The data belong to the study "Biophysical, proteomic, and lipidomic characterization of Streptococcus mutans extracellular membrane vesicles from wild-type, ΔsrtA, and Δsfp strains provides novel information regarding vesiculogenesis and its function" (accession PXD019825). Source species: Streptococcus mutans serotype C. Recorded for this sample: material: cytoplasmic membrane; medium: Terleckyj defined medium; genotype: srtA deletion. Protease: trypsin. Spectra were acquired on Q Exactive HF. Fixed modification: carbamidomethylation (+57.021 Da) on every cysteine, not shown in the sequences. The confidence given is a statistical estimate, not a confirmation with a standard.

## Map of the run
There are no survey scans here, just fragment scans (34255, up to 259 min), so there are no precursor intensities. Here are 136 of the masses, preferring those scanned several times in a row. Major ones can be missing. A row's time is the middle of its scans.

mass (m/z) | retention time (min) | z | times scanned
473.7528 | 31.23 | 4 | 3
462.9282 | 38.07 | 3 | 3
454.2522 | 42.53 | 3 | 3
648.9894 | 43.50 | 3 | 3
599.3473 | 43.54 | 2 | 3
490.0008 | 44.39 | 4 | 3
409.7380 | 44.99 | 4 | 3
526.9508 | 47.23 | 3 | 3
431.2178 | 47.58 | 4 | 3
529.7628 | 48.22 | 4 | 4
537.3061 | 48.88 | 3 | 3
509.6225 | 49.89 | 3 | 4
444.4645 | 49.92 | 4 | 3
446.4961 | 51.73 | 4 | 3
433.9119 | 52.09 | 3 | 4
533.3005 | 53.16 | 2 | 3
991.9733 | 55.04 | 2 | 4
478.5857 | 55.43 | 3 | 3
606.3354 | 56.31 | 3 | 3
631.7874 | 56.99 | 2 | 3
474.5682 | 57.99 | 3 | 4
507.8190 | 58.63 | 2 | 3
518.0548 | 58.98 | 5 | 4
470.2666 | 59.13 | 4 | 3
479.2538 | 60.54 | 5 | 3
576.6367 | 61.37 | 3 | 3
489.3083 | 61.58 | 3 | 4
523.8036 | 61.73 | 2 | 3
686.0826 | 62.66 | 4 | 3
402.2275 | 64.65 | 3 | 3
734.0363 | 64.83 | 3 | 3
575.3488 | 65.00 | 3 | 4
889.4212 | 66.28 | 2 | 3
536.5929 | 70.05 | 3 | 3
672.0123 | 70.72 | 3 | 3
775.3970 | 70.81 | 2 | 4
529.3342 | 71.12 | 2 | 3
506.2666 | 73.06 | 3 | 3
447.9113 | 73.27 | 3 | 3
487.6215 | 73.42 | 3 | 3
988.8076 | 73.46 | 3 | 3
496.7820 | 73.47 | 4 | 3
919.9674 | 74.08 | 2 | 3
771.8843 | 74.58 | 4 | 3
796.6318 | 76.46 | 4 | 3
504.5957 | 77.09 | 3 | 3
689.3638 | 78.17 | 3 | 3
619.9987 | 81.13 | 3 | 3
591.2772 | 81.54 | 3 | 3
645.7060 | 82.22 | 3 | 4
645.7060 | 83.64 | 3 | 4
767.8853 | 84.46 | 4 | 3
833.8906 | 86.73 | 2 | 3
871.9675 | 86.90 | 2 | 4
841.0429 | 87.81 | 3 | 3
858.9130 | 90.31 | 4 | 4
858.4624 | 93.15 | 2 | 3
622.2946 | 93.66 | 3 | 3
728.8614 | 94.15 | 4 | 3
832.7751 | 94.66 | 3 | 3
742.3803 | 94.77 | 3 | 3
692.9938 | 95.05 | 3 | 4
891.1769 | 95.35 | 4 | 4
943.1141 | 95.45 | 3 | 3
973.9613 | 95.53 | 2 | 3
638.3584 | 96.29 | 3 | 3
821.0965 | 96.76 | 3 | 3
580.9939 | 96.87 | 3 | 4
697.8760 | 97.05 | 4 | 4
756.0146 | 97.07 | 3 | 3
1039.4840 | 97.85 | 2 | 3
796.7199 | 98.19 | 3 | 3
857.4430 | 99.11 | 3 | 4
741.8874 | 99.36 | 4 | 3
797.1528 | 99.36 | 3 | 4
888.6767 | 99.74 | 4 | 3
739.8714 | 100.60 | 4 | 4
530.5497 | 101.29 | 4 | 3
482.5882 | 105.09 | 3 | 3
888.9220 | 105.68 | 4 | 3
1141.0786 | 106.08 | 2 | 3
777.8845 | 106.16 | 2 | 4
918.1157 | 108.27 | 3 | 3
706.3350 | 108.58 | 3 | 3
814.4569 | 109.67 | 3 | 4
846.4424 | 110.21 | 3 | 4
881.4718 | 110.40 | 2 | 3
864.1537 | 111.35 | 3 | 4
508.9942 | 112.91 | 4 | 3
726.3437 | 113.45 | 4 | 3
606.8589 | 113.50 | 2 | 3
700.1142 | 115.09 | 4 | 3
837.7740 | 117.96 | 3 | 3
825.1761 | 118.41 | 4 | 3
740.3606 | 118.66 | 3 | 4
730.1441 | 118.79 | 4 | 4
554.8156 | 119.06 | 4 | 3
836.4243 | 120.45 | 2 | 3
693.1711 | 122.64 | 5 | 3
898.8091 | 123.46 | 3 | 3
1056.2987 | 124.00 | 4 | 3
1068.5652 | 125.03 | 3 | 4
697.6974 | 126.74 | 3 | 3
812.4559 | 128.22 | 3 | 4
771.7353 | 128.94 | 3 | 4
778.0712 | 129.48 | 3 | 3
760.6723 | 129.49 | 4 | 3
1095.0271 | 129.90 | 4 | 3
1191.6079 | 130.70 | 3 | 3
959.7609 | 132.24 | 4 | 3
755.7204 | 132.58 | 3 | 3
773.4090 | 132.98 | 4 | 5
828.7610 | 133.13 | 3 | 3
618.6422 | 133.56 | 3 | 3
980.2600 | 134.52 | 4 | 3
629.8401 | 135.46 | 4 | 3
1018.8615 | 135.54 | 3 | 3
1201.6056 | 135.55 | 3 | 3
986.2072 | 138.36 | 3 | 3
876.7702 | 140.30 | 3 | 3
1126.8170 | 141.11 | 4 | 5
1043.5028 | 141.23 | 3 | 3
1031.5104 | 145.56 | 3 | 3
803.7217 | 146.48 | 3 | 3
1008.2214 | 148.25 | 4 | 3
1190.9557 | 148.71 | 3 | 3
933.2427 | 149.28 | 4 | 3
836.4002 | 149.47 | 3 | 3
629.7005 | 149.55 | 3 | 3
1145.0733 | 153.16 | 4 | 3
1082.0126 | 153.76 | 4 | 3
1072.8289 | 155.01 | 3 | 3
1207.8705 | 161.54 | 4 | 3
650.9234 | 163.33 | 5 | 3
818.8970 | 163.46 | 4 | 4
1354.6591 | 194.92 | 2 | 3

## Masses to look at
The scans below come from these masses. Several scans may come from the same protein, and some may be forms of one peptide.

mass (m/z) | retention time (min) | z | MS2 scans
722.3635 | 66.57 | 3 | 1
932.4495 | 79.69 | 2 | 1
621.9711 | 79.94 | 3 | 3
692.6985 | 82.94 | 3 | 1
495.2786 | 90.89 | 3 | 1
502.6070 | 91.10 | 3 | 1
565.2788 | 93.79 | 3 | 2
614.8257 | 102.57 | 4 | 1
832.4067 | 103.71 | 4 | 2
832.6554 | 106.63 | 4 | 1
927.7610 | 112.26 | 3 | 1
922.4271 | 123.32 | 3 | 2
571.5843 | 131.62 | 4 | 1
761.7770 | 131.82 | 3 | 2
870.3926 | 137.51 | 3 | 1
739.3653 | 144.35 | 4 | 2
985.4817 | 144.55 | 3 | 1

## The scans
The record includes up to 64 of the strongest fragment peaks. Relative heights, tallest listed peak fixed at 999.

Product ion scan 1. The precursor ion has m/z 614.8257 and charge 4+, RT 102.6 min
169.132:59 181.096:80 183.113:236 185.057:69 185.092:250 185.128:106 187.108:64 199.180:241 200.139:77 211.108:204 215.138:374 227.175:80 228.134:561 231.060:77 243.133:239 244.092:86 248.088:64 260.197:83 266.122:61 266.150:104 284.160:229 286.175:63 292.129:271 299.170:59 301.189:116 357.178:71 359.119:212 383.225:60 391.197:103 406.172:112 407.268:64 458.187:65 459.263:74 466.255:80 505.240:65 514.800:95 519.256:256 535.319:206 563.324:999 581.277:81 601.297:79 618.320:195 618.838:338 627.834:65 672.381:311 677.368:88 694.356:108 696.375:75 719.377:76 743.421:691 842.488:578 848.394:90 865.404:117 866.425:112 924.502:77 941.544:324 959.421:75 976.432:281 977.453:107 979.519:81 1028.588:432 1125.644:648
Matched peaks:
* 260.197 = y2
* 407.268 = y3
* 535.319 = y4
* 672.381 = y5
* 743.421 = y6
* 842.488 = y7
* 941.544 = y8
* 1028.588 = y9
* 514.800 = y9(2+)
* 1125.644 = y10
* 563.324 = y10(2+)
* 627.834 = y11(2+)
* 228.134 = b2
* 391.197 = b3
* 519.256 = b4
* 618.320 = b5
* 848.394 = b7
* 976.432 = b8
* 618.838 = y11-H2O(2+)
* 211.108 = b2-NH3
* 601.297 = b5-NH3
* 959.421 = b8-NH3
* 200.139 = a2
* 185.092 = internal-PS
* 187.108 = internal-SV
* 199.180 = internal-LL-CO
* 215.138 = internal-LE-CO
* 227.175 = internal-LL
* 231.060 = internal-DD
* 243.133 = internal-LE
* 244.092 = internal-DQ
* 266.150 = internal-PSV-H2O
* 284.160 = internal-PSV
* 286.175 = internal-SVV
* 292.129 = internal-YQ
* 357.178 = internal-DQL
* 359.119 = internal-DDQ
* 383.225 = internal-PSVV
* 406.172 = internal-NYQ
* 458.187 = internal-QVDD
* 505.240 = internal-NYQV
Peptide: LNYQVDDQLLEPSVVAHQFLK
Estimated probability: 0.99
Alternatives: none in contention
Protein: Osmoprotectant ABC transporter substrate-binding protein (IGS65_007395, A0AAX1K1X3)

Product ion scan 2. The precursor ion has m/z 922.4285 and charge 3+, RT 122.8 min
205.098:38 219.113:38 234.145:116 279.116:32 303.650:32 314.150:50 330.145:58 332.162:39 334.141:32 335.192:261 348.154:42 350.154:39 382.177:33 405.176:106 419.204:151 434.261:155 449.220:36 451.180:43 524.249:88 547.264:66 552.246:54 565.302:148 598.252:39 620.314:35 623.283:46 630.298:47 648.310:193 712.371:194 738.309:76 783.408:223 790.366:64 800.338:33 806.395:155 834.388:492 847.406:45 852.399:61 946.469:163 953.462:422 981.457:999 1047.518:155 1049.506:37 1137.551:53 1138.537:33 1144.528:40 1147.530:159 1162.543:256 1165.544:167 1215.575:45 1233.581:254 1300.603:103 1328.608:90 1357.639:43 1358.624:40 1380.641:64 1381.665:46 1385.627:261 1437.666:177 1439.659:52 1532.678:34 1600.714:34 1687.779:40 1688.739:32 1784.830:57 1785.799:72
Matched peaks:
* 234.145 = y2
* 335.192 = y3
* 434.261 = y4
* 565.302 = y5
* 712.371 = y6
* 783.408 = y7
* 946.469 = y8
* 1047.518 = y9
* 1162.543 = y10
* 1233.581 = y11
* 1380.641 = y12
* 1437.666 = y13
* 1687.779 = y15
* 1784.830 = y16
* 419.204 = b3
* 547.264 = b4
* 648.310 = b5
* 834.388 = b6
* 981.457 = b7
* 1165.544 = b9
* 1328.608 = b10
* 1385.627 = b11
* 1532.678 = b12
* 1144.528 = y10-H2O
* 1215.575 = y11-H2O
* 630.298 = b5-H2O
* 1147.530 = b9-H2O
* 620.314 = a5
* 806.395 = a6
* 953.462 = a7
* 1137.551 = a9
* 1300.603 = a10
* 1357.639 = a11
* 205.098 = internal-GF
* 219.113 = internal-FA
* 279.116 = internal-FM
* 314.150 = internal-FPS-H2O
* 330.145 = internal-PSY-H2O
* 332.162 = internal-FPS
* 334.141 = internal-FAD
* 348.154 = internal-PSY
* 350.154 = internal-AFM
* 382.177 = internal-YAF
* 405.176 = internal-PSYG
* 449.220 = internal-AFMV
* 451.180 = internal-ADTY
* 552.246 = internal-PSYGF
* 623.283 = internal-PSYGFA
Peptide: RFDQTWFPSYGFADTYAFMVTSK
Estimated probability: 0.99
Alternatives: none in contention
Protein: Osmoprotectant ABC transporter substrate-binding protein (IGS65_007395, A0AAX1K1X3)

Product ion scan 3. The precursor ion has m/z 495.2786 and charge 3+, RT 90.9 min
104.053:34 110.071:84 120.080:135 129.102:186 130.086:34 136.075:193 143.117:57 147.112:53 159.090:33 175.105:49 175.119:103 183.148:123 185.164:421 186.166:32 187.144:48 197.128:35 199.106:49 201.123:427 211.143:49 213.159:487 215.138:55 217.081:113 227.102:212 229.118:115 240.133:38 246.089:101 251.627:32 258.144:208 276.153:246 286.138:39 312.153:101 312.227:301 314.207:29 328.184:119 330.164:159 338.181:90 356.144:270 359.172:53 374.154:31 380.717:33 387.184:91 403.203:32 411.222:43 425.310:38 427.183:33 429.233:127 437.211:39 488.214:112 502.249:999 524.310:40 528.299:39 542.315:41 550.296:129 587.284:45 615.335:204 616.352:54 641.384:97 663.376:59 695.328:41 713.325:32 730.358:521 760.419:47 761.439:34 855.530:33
Matched peaks:
* 147.112 = y1
* 276.153 = y2
* 502.249 = y4
* 251.627 = y4(2+)
* 615.335 = y5
* 730.358 = y6
* 213.159 = b2
* 312.227 = b3
* 425.310 = b4
* 641.384 = b6
* 129.102 = y1-H2O
* 130.086 = y1-NH3
* 258.144 = y2-H2O
* 387.184 = y3-H2O
* 713.325 = y6-NH3
* 185.164 = a2
* 183.148 = internal-LP-CO
* 187.144 = internal-TI-CO
* 197.128 = internal-TI-H2O
* 199.106 = internal-PE-CO
* 201.123 = internal-LD-CO
* 211.143 = internal-LP
* 215.138 = internal-TI
* 217.081 = internal-DT
* 227.102 = internal-PE
* 229.118 = internal-LD
* 312.153 = internal-LDT-H2O
* 328.184 = internal-VLD
* 330.164 = internal-LDT
* 356.144 = internal-PEE
* 429.233 = internal-VLDT
* 186.166 = a2 13C
Peptide: LVVLDTIDLPEEK
Estimated probability: 0.99
Alternatives: none in contention
Protein: Ribose-phosphate pyrophosphokinase 1 (prs1, Q8DWM2)

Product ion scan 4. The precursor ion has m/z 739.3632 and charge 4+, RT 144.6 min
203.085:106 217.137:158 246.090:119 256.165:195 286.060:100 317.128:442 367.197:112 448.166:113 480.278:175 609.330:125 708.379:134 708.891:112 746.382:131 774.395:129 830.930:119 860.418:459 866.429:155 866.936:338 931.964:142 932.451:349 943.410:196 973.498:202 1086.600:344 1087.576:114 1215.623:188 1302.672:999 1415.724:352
Matched peaks:
* 367.197 = y3
* 480.278 = y4
* 609.330 = y5
* 746.382 = y6
* 860.418 = y7
* 973.498 = y8
* 1086.600 = y9
* 1215.623 = y10
* 1302.672 = y11
* 708.379 = y12(2+)
* 830.930 = y14(2+)
* 866.429 = y15(2+)
* 931.964 = y16(2+)
* 256.165 = b3
* 203.085 = internal-AM
* 246.090 = internal-NM
* 317.128 = internal-MAN
* 448.166 = internal-MANM
Peptide: IAAMSTTESSIMANMISELINHELGYK
Estimated probability: 0.99
Alternatives: none in contention
Protein: Osmoprotectant ABC transporter substrate-binding protein (IGS65_007395, A0AAX1K1X3)

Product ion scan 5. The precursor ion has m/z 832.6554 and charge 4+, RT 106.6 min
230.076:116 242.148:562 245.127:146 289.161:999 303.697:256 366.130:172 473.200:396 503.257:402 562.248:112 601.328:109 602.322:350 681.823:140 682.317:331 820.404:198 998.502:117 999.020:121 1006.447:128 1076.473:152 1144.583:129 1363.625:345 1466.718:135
Matched peaks:
* 289.161 = y2
* 503.257 = y4
* 602.322 = y5
* 820.404 = y7
* 1006.447 = y9
* 1363.625 = y12
* 682.317 = y12(2+)
* 242.148 = b2
* 230.076 = internal-DN
* 245.127 = internal-FP
* 366.130 = internal-SYD
* 473.200 = internal-PPYD
Peptide: IQSYDLTILEDNKHFFPPYDASMVVN[Deamidated]NR
Estimated probability: 0.85
Alternatives: anything else, probability 0.15
Protein: Osmoprotectant ABC transporter substrate-binding protein (IGS65_007395, A0AAX1K1X3)

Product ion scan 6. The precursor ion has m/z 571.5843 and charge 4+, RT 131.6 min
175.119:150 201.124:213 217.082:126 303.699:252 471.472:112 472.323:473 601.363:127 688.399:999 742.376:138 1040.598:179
Matched peaks:
* 175.119 = y1
* 472.323 = y4
* 601.363 = y5
* 688.399 = y6
* 1040.598 = b9
* 201.124 = internal-IS
* 217.082 = internal-TD
Peptide: LIDKIEQISITDLISEAIIR
Estimated probability: 0.90
Alternatives: none in contention
Protein: Ribose-phosphate pyrophosphokinase 1 (prs1, Q8DWM2)

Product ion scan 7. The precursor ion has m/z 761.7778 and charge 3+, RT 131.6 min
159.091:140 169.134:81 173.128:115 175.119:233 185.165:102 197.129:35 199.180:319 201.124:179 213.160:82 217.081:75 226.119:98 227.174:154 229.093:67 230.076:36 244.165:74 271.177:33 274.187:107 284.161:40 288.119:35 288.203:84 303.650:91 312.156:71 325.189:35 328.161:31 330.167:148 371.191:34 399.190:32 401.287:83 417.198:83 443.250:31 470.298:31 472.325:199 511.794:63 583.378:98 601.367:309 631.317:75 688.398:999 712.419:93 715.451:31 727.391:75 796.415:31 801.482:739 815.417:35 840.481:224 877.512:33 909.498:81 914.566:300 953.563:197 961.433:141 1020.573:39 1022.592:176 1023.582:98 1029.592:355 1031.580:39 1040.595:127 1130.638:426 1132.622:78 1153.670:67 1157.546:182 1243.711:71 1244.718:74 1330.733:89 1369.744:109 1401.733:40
Same neutral mass as scan 6, in a different charge state and at about the same time. Shared peaks include scan 6's b9, y1, y4, y5 and y6.
Matched peaks:
* 175.119 = y1
* 288.203 = y2
* 401.287 = y3
* 472.325 = y4
* 601.367 = y5
* 688.398 = y6
* 801.482 = y7
* 914.566 = y8
* 1029.592 = y9
* 1130.638 = y10
* 1243.711 = y11
* 227.174 = b2
* 470.298 = b4
* 583.378 = b5
* 712.419 = b6
* 840.481 = b7
* 953.563 = b8
* 1040.595 = b9
* 1153.670 = b10
* 1369.744 = b12
* 271.177 = y2-NH3
* 1020.573 = y18-NH3(2+)
* 1022.592 = b9-H2O
* 1023.582 = b9-NH3
* 511.794 = b9-H2O(2+)
* 199.180 = a2
* 173.128 = internal-IS-CO
* 201.124 = internal-IS
* 217.081 = internal-TD
* 288.119 = internal-SEA
* 312.156 = internal-ITD-H2O
* 330.167 = internal-ITD
* 371.191 = internal-IEQ
* 417.198 = internal-SITD
* 443.250 = internal-ITDL
* 1244.718 = y11 13C
Peptide: LIDKIEQISITDLISEAIIR
Estimated probability: 0.99
Alternatives: none in contention
Protein: Ribose-phosphate pyrophosphokinase 1 (prs1, Q8DWM2)

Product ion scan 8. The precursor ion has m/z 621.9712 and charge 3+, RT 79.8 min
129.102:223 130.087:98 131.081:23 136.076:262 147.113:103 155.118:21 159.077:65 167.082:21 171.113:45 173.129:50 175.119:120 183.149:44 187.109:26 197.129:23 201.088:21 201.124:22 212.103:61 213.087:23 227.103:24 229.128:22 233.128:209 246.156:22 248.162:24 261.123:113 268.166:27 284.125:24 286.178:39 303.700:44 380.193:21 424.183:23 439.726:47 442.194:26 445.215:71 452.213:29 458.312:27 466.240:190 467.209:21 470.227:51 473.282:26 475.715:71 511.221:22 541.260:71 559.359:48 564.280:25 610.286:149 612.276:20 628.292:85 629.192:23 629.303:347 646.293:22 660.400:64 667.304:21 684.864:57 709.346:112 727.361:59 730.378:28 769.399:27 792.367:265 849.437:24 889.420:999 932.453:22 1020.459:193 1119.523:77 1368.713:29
Matched peaks:
* 175.119 = y1
* 246.156 = y2
* 466.240 = y4
* 629.303 = y5
* 792.367 = y6
* 889.420 = y7
* 445.215 = y7(2+)
* 1020.459 = y8
* 1119.523 = y9
* 159.077 = b2
* 229.128 = y2-NH3
* 612.276 = y5-NH3
* 212.103 = b3-H2O
* 442.194 = b5-H2O
* 541.260 = b6-H2O
* 628.292 = b7-H2O
* 727.361 = b8-H2O
* 131.081 = a2
* 932.453 = precursor(2+)
* 173.129 = internal-TV-CO
* 187.109 = internal-VS
* 201.088 = internal-AE
* 201.124 = internal-TV
* 233.128 = internal-PY-CO
* 261.123 = internal-PY
* 268.166 = internal-VSV-H2O
* 286.178 = internal-VSV
* 136.076 = Imm-Y
Peptide: ASAETVSVVMPYYGYAR
Estimated probability: 0.99
Alternatives: none in contention
Protein: Ribose-phosphate pyrophosphokinase 1 (prs1, Q8DWM2)

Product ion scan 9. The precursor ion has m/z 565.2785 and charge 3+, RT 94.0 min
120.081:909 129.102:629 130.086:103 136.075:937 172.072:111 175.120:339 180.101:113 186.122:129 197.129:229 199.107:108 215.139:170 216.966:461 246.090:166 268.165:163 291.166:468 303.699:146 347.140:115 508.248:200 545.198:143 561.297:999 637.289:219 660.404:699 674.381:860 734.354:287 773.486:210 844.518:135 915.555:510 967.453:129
Matched peaks:
* 291.166 = y3
* 561.297 = y6
* 674.381 = y7
* 246.090 = b2
* 347.140 = b3
* 129.102 = y1-H2O
* 130.086 = y1-NH3
* 186.122 = y2-H2O
* 545.198 = b5-H2O
Peptide: MNTSEVMNIIGNVSGK
Estimated probability: 0.90
Alternatives: none in contention
Protein: Ribose-phosphate pyrophosphokinase 1 (prs1, Q8DWM2)

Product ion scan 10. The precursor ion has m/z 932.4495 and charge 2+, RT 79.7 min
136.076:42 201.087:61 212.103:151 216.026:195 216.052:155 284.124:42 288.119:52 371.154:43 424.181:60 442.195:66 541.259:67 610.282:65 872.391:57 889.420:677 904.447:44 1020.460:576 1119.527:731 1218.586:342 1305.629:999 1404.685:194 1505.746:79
The same neutral mass as scan 8, in a different charge state and at about the same time. Shared peaks include that scan's y7, y8 and y9.
Matched peaks:
* 889.420 = y7
* 1020.460 = y8
* 1119.527 = y9
* 1218.586 = y10
* 1305.629 = y11
* 1404.685 = y12
* 1505.746 = y13
* 872.391 = y7-NH3
* 212.103 = b3-H2O
* 442.195 = b5-H2O
* 541.259 = b6-H2O
* 201.087 = internal-AE
* 288.119 = internal-SAE
* 136.076 = Imm-Y
Peptide: ASAETVSVVMPYYGYAR
Estimated probability: 0.90
Alternatives: none in contention
Protein: Ribose-phosphate pyrophosphokinase 1 (prs1, Q8DWM2)

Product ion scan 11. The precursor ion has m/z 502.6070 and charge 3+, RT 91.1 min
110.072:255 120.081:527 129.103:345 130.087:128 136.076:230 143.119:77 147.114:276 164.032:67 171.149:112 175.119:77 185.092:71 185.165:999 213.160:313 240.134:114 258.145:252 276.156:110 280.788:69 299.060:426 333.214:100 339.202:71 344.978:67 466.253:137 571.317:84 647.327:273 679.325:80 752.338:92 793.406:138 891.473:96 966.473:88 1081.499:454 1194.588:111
Compared with scan 3, this peptide measures about 21.99 Da heavier. The peaks in common include scan 3's b2, y1 and y2. Moved by the same mass: that scan's y6 to 752.338.
Matched peaks:
* 147.114 = y1
* 276.156 = y2
* 752.338 = y6
* 966.473 = y8
* 1081.499 = y9
* 1194.588 = y10
* 647.327 = y11(2+)
* 213.160 = b2
* 891.473 = b8
* 129.103 = y1-H2O
* 130.087 = y1-NH3
* 258.145 = y2-H2O
* 185.165 = a2
Peptide: LVVLDTIDLPEEK and a sodium ion in place of a proton (+21.982 Da), position not fixed by the fragments
Estimated probability: 0.90
Alternatives: none in contention
Protein: Ribose-phosphate pyrophosphokinase 1 (prs1, Q8DWM2)

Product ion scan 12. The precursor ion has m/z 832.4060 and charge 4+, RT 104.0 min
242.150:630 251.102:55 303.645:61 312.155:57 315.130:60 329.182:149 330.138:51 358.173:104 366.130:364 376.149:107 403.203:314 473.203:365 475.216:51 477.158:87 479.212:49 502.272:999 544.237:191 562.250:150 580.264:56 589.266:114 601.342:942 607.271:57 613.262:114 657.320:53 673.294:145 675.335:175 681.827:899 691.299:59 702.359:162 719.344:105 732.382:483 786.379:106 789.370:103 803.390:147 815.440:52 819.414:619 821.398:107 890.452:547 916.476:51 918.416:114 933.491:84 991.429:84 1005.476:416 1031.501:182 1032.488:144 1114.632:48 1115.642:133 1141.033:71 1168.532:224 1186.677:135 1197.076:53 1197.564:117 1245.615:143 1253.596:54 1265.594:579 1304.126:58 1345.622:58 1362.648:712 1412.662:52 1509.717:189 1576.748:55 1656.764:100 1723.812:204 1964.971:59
Against scan 5, this peptide measures about 1.00 Da lighter. Shared peaks include scan 5's b2. Moved by the same mass, divided by the ion's charge: scan 5's y4 to 502.272, y7 to 819.414, y12 to 1362.648, y12(2+) to 681.827.
Matched peaks:
* 403.203 = y3
* 502.272 = y4
* 601.342 = y5
* 732.382 = y6
* 819.414 = y7
* 890.452 = y8
* 1005.476 = y9
* 1168.532 = y10
* 1265.594 = y11
* 1362.648 = y12
* 681.827 = y12(2+)
* 1509.717 = y13
* 1656.764 = y14
* 1197.076 = y20(2+)
* 1253.596 = y21(2+)
* 1304.126 = y22(2+)
* 242.150 = b2
* 329.182 = b3
* 607.271 = b5
* 821.398 = b7
* 1964.971 = b16
* 1031.501 = b17(2+)
* 1576.748 = b27(2+)
* 1345.622 = y12-NH3
* 312.155 = b3-NH3
* 475.216 = b4-NH3
* 589.266 = b5-H2O
* 803.390 = b7-H2O
* 916.476 = b8-H2O
* 1245.615 = b21-H2O(2+)
* 251.102 = internal-SY
* 358.173 = internal-DNK
* 366.130 = internal-SYD
* 376.149 = internal-PYD
* 473.203 = internal-PPYD
* 479.212 = internal-SYDL
* 544.237 = internal-PPYDA
Peptide: IQSYDLTILEDNKHFFPPYDASMVVNNR
Estimated probability: 0.99
Alternatives: none in contention
Protein: Osmoprotectant ABC transporter substrate-binding protein (IGS65_007395, A0AAX1K1X3)

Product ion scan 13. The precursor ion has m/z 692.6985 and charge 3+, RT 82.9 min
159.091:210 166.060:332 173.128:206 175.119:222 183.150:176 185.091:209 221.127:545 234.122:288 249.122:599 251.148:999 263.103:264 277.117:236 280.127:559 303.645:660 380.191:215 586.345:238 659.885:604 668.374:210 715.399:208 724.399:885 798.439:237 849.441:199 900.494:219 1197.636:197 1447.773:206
Matched peaks:
* 280.127 = y2
* 251.148 = b2
* 380.191 = b3
* 586.345 = b10(2+)
* 659.885 = b11(2+)
* 724.399 = b12(2+)
* 263.103 = y2-NH3
* 715.399 = b12-H2O(2+)
* 185.091 = internal-SP
* 221.127 = internal-FT-CO
* 249.122 = internal-FT
* 277.117 = internal-FE
Peptide: IHEKRPLSPLFEFTTFN
Estimated probability: 0.90
Alternatives: none in contention
Protein: Ribose-phosphate pyrophosphokinase 1 (prs1, Q8DWM2)

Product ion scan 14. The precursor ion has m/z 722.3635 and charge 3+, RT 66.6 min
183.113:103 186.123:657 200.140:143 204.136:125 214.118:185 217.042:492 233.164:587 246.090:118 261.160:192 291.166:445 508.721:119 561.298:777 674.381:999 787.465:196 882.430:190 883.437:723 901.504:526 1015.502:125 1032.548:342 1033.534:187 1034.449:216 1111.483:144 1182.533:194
Relative to scan 9, the neutral mass is about 471.26 Da heavier. The peaks in common include that scan's y3, y6 and y7.
Matched peaks:
* 204.136 = y2
* 291.166 = y3
* 561.298 = y6
* 674.381 = y7
* 787.465 = y8
* 901.504 = y9
* 1032.548 = y10
* 214.118 = b2
* 1034.449 = b9
* 508.721 = b9-H2O(2+)
* 186.123 = a2
* 246.090 = internal-MN
Peptide: NVNKM[Oxidation]NTSEVMNIIGNVSGK
Estimated probability: 0.90
Alternatives: none in contention
Protein: Ribose-phosphate pyrophosphokinase 1 (prs1, Q8DWM2)

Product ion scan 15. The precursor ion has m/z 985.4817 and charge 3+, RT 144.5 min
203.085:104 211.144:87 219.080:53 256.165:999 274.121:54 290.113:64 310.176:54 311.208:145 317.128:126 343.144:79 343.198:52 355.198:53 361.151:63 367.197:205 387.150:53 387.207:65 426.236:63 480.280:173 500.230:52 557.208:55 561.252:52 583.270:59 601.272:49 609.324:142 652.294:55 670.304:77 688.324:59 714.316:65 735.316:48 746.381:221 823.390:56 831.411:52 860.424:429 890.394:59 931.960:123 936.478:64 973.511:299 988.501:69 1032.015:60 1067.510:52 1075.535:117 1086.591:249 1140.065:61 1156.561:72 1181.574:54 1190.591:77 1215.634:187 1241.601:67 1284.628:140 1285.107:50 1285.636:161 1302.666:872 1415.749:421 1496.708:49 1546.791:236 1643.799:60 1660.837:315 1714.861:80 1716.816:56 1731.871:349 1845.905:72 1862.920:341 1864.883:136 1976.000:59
The same neutral mass as scan 4, at another charge and at about the same time. Recurring here: scan 4's y5, y6, y7, y8, y9, y10, y11 and y16(2+).
Matched peaks:
* 310.176 = y2
* 367.197 = y3
* 480.280 = y4
* 609.324 = y5
* 746.381 = y6
* 860.424 = y7
* 973.511 = y8
* 1086.591 = y9
* 1215.634 = y10
* 1302.666 = y11
* 1415.749 = y12
* 1546.791 = y13
* 1660.837 = y14
* 1731.871 = y15
* 1862.920 = y16
* 931.960 = y16(2+)
* 1976.000 = y17
* 988.501 = y17(2+)
* 1032.015 = y18(2+)
* 1075.535 = y19(2+)
* 1284.628 = y23(2+)
* 256.165 = b3
* 387.207 = b4
* 1285.636 = y11-NH3
* 1643.799 = y14-NH3
* 1181.574 = y21-H2O(2+)
* 203.085 = internal-AM
* 219.080 = internal-MS
* 274.121 = internal-AAM
* 317.128 = internal-MAN
* 361.151 = internal-AAMS
Peptide: IAAMSTTESSIMANMISELINHELGYK
Estimated probability: 0.99
Alternatives: none in contention
Protein: Osmoprotectant ABC transporter substrate-binding protein (IGS65_007395, A0AAX1K1X3)

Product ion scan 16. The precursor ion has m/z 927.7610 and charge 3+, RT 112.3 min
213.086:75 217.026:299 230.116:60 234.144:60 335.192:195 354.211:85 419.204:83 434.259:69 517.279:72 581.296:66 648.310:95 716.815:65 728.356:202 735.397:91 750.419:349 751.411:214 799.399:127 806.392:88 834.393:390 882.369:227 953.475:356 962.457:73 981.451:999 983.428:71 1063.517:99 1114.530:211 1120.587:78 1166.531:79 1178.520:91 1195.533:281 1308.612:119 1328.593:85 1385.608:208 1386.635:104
Compared with scan 2, this peptide measures about 16.00 Da heavier. Recurring here: that scan's b5, b6, b7, b10, b11, y2, y3 and y4. Shifted by that mass: scan 2's y5 to 581.296, y6 to 728.356, y7 to 799.399, y8 to 962.457, y9 to 1063.517.
Matched peaks:
* 234.144 = y2
* 335.192 = y3
* 434.259 = y4
* 581.296 = y5
* 728.356 = y6
* 799.399 = y7
* 962.457 = y8
* 1063.517 = y9
* 1178.520 = y10
* 419.204 = b3
* 648.310 = b5
* 834.393 = b6
* 981.451 = b7
* 1328.593 = b10
* 1385.608 = b11
* 735.397 = y7-CH4SO
* 983.428 = b16-NH3(2+)
* 806.392 = a6
Peptide: RFDQTWFPSYGFADTYAFM[Oxidation]VTSK
Estimated probability: 0.99
Alternatives: none in contention
Protein: Osmoprotectant ABC transporter substrate-binding protein (IGS65_007395, A0AAX1K1X3)

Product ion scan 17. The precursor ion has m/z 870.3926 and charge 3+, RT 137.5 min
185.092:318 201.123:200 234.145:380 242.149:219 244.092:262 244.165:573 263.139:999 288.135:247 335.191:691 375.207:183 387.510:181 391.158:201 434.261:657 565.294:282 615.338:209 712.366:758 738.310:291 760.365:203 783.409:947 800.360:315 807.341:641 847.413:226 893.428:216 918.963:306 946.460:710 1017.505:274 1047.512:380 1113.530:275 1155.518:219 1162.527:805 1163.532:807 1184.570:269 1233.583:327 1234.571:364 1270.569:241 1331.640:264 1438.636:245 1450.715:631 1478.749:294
Relative to scan 2, the neutral mass is about 156.11 Da lighter. Recurring here: that scan's y4, y5, y6, y7, y8, y9, y10 and y11. Moved by the same mass: scan 2's b4 to 391.158 (b3 here).
Matched peaks:
* 234.145 = y2
* 335.191 = y3
* 434.261 = y4
* 565.294 = y5
* 712.366 = y6
* 783.409 = y7
* 946.460 = y8
* 1047.512 = y9
* 1162.527 = y10
* 1233.583 = y11
* 391.158 = b3
* 807.341 = b6-H2O
* 185.092 = internal-PS
* 201.123 = internal-VT
* 244.092 = internal-DQ
* 288.135 = internal-TW
* 1163.532 = y10 13C
Peptide: FDQTWFPSYGFADTYAFMVTSK
Estimated probability: 0.99
Alternatives: none in contention
Protein: Osmoprotectant ABC transporter substrate-binding protein (IGS65_007395, A0AAX1K1X3)

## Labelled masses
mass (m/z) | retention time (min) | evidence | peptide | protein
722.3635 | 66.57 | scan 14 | NVNKM[Oxidation]NTSEVMNIIGNVSGK | prs1
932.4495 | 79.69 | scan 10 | ASAETVSVVMPYYGYAR | prs1
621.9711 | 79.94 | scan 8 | ASAETVSVVMPYYGYAR | prs1
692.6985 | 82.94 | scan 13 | IHEKRPLSPLFEFTTFN | prs1
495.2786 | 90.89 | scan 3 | LVVLDTIDLPEEK | prs1
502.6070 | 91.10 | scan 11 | LVVLDTIDLPEEK plus a sodium ion in place of a proton (+21.982 Da), site not determined | prs1
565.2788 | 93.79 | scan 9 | MNTSEVMNIIGNVSGK | prs1
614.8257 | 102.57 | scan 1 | LNYQVDDQLLEPSVVAHQFLK | Osmoprotectant ABC transporter substrate-binding protein (A0AAX1K1X3)
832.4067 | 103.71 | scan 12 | IQSYDLTILEDNKHFFPPYDASMVVNNR | Osmoprotectant ABC transporter substrate-binding protein (A0AAX1K1X3)
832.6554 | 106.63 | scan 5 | IQSYDLTILEDNKHFFPPYDASMVVN[Deamidated]NR | Osmoprotectant ABC transporter substrate-binding protein (A0AAX1K1X3)
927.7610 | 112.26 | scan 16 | RFDQTWFPSYGFADTYAFM[Oxidation]VTSK | Osmoprotectant ABC transporter substrate-binding protein (A0AAX1K1X3)
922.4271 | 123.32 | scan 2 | RFDQTWFPSYGFADTYAFMVTSK | Osmoprotectant ABC transporter substrate-binding protein (A0AAX1K1X3)
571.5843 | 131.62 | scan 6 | LIDKIEQISITDLISEAIIR | prs1
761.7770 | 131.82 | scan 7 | LIDKIEQISITDLISEAIIR | prs1
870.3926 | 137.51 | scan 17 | FDQTWFPSYGFADTYAFMVTSK | Osmoprotectant ABC transporter substrate-binding protein (A0AAX1K1X3)
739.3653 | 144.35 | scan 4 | IAAMSTTESSIMANMISELINHELGYK | Osmoprotectant ABC transporter substrate-binding protein (A0AAX1K1X3)
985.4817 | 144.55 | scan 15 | IAAMSTTESSIMANMISELINHELGYK | Osmoprotectant ABC transporter substrate-binding protein (A0AAX1K1X3)

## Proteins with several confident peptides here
- Scans 1, 2, 4, 5, 12, 15, 16 and 17: 5 peptides of Osmoprotectant ABC transporter substrate-binding protein (IGS65_007395, A0AAX1K1X3). These scans cover residues 40-66, 126-148, 227-254 and 281-301 of its 311 residues.
- Scans 3, 6, 7, 8, 9, 10, 11, 13 and 14: 6 peptides of Ribose-phosphate pyrophosphokinase 1 (prs1, Q8DWM2). These scans cover residues 82-98, 199-218 and 273-322 of its 322 residues.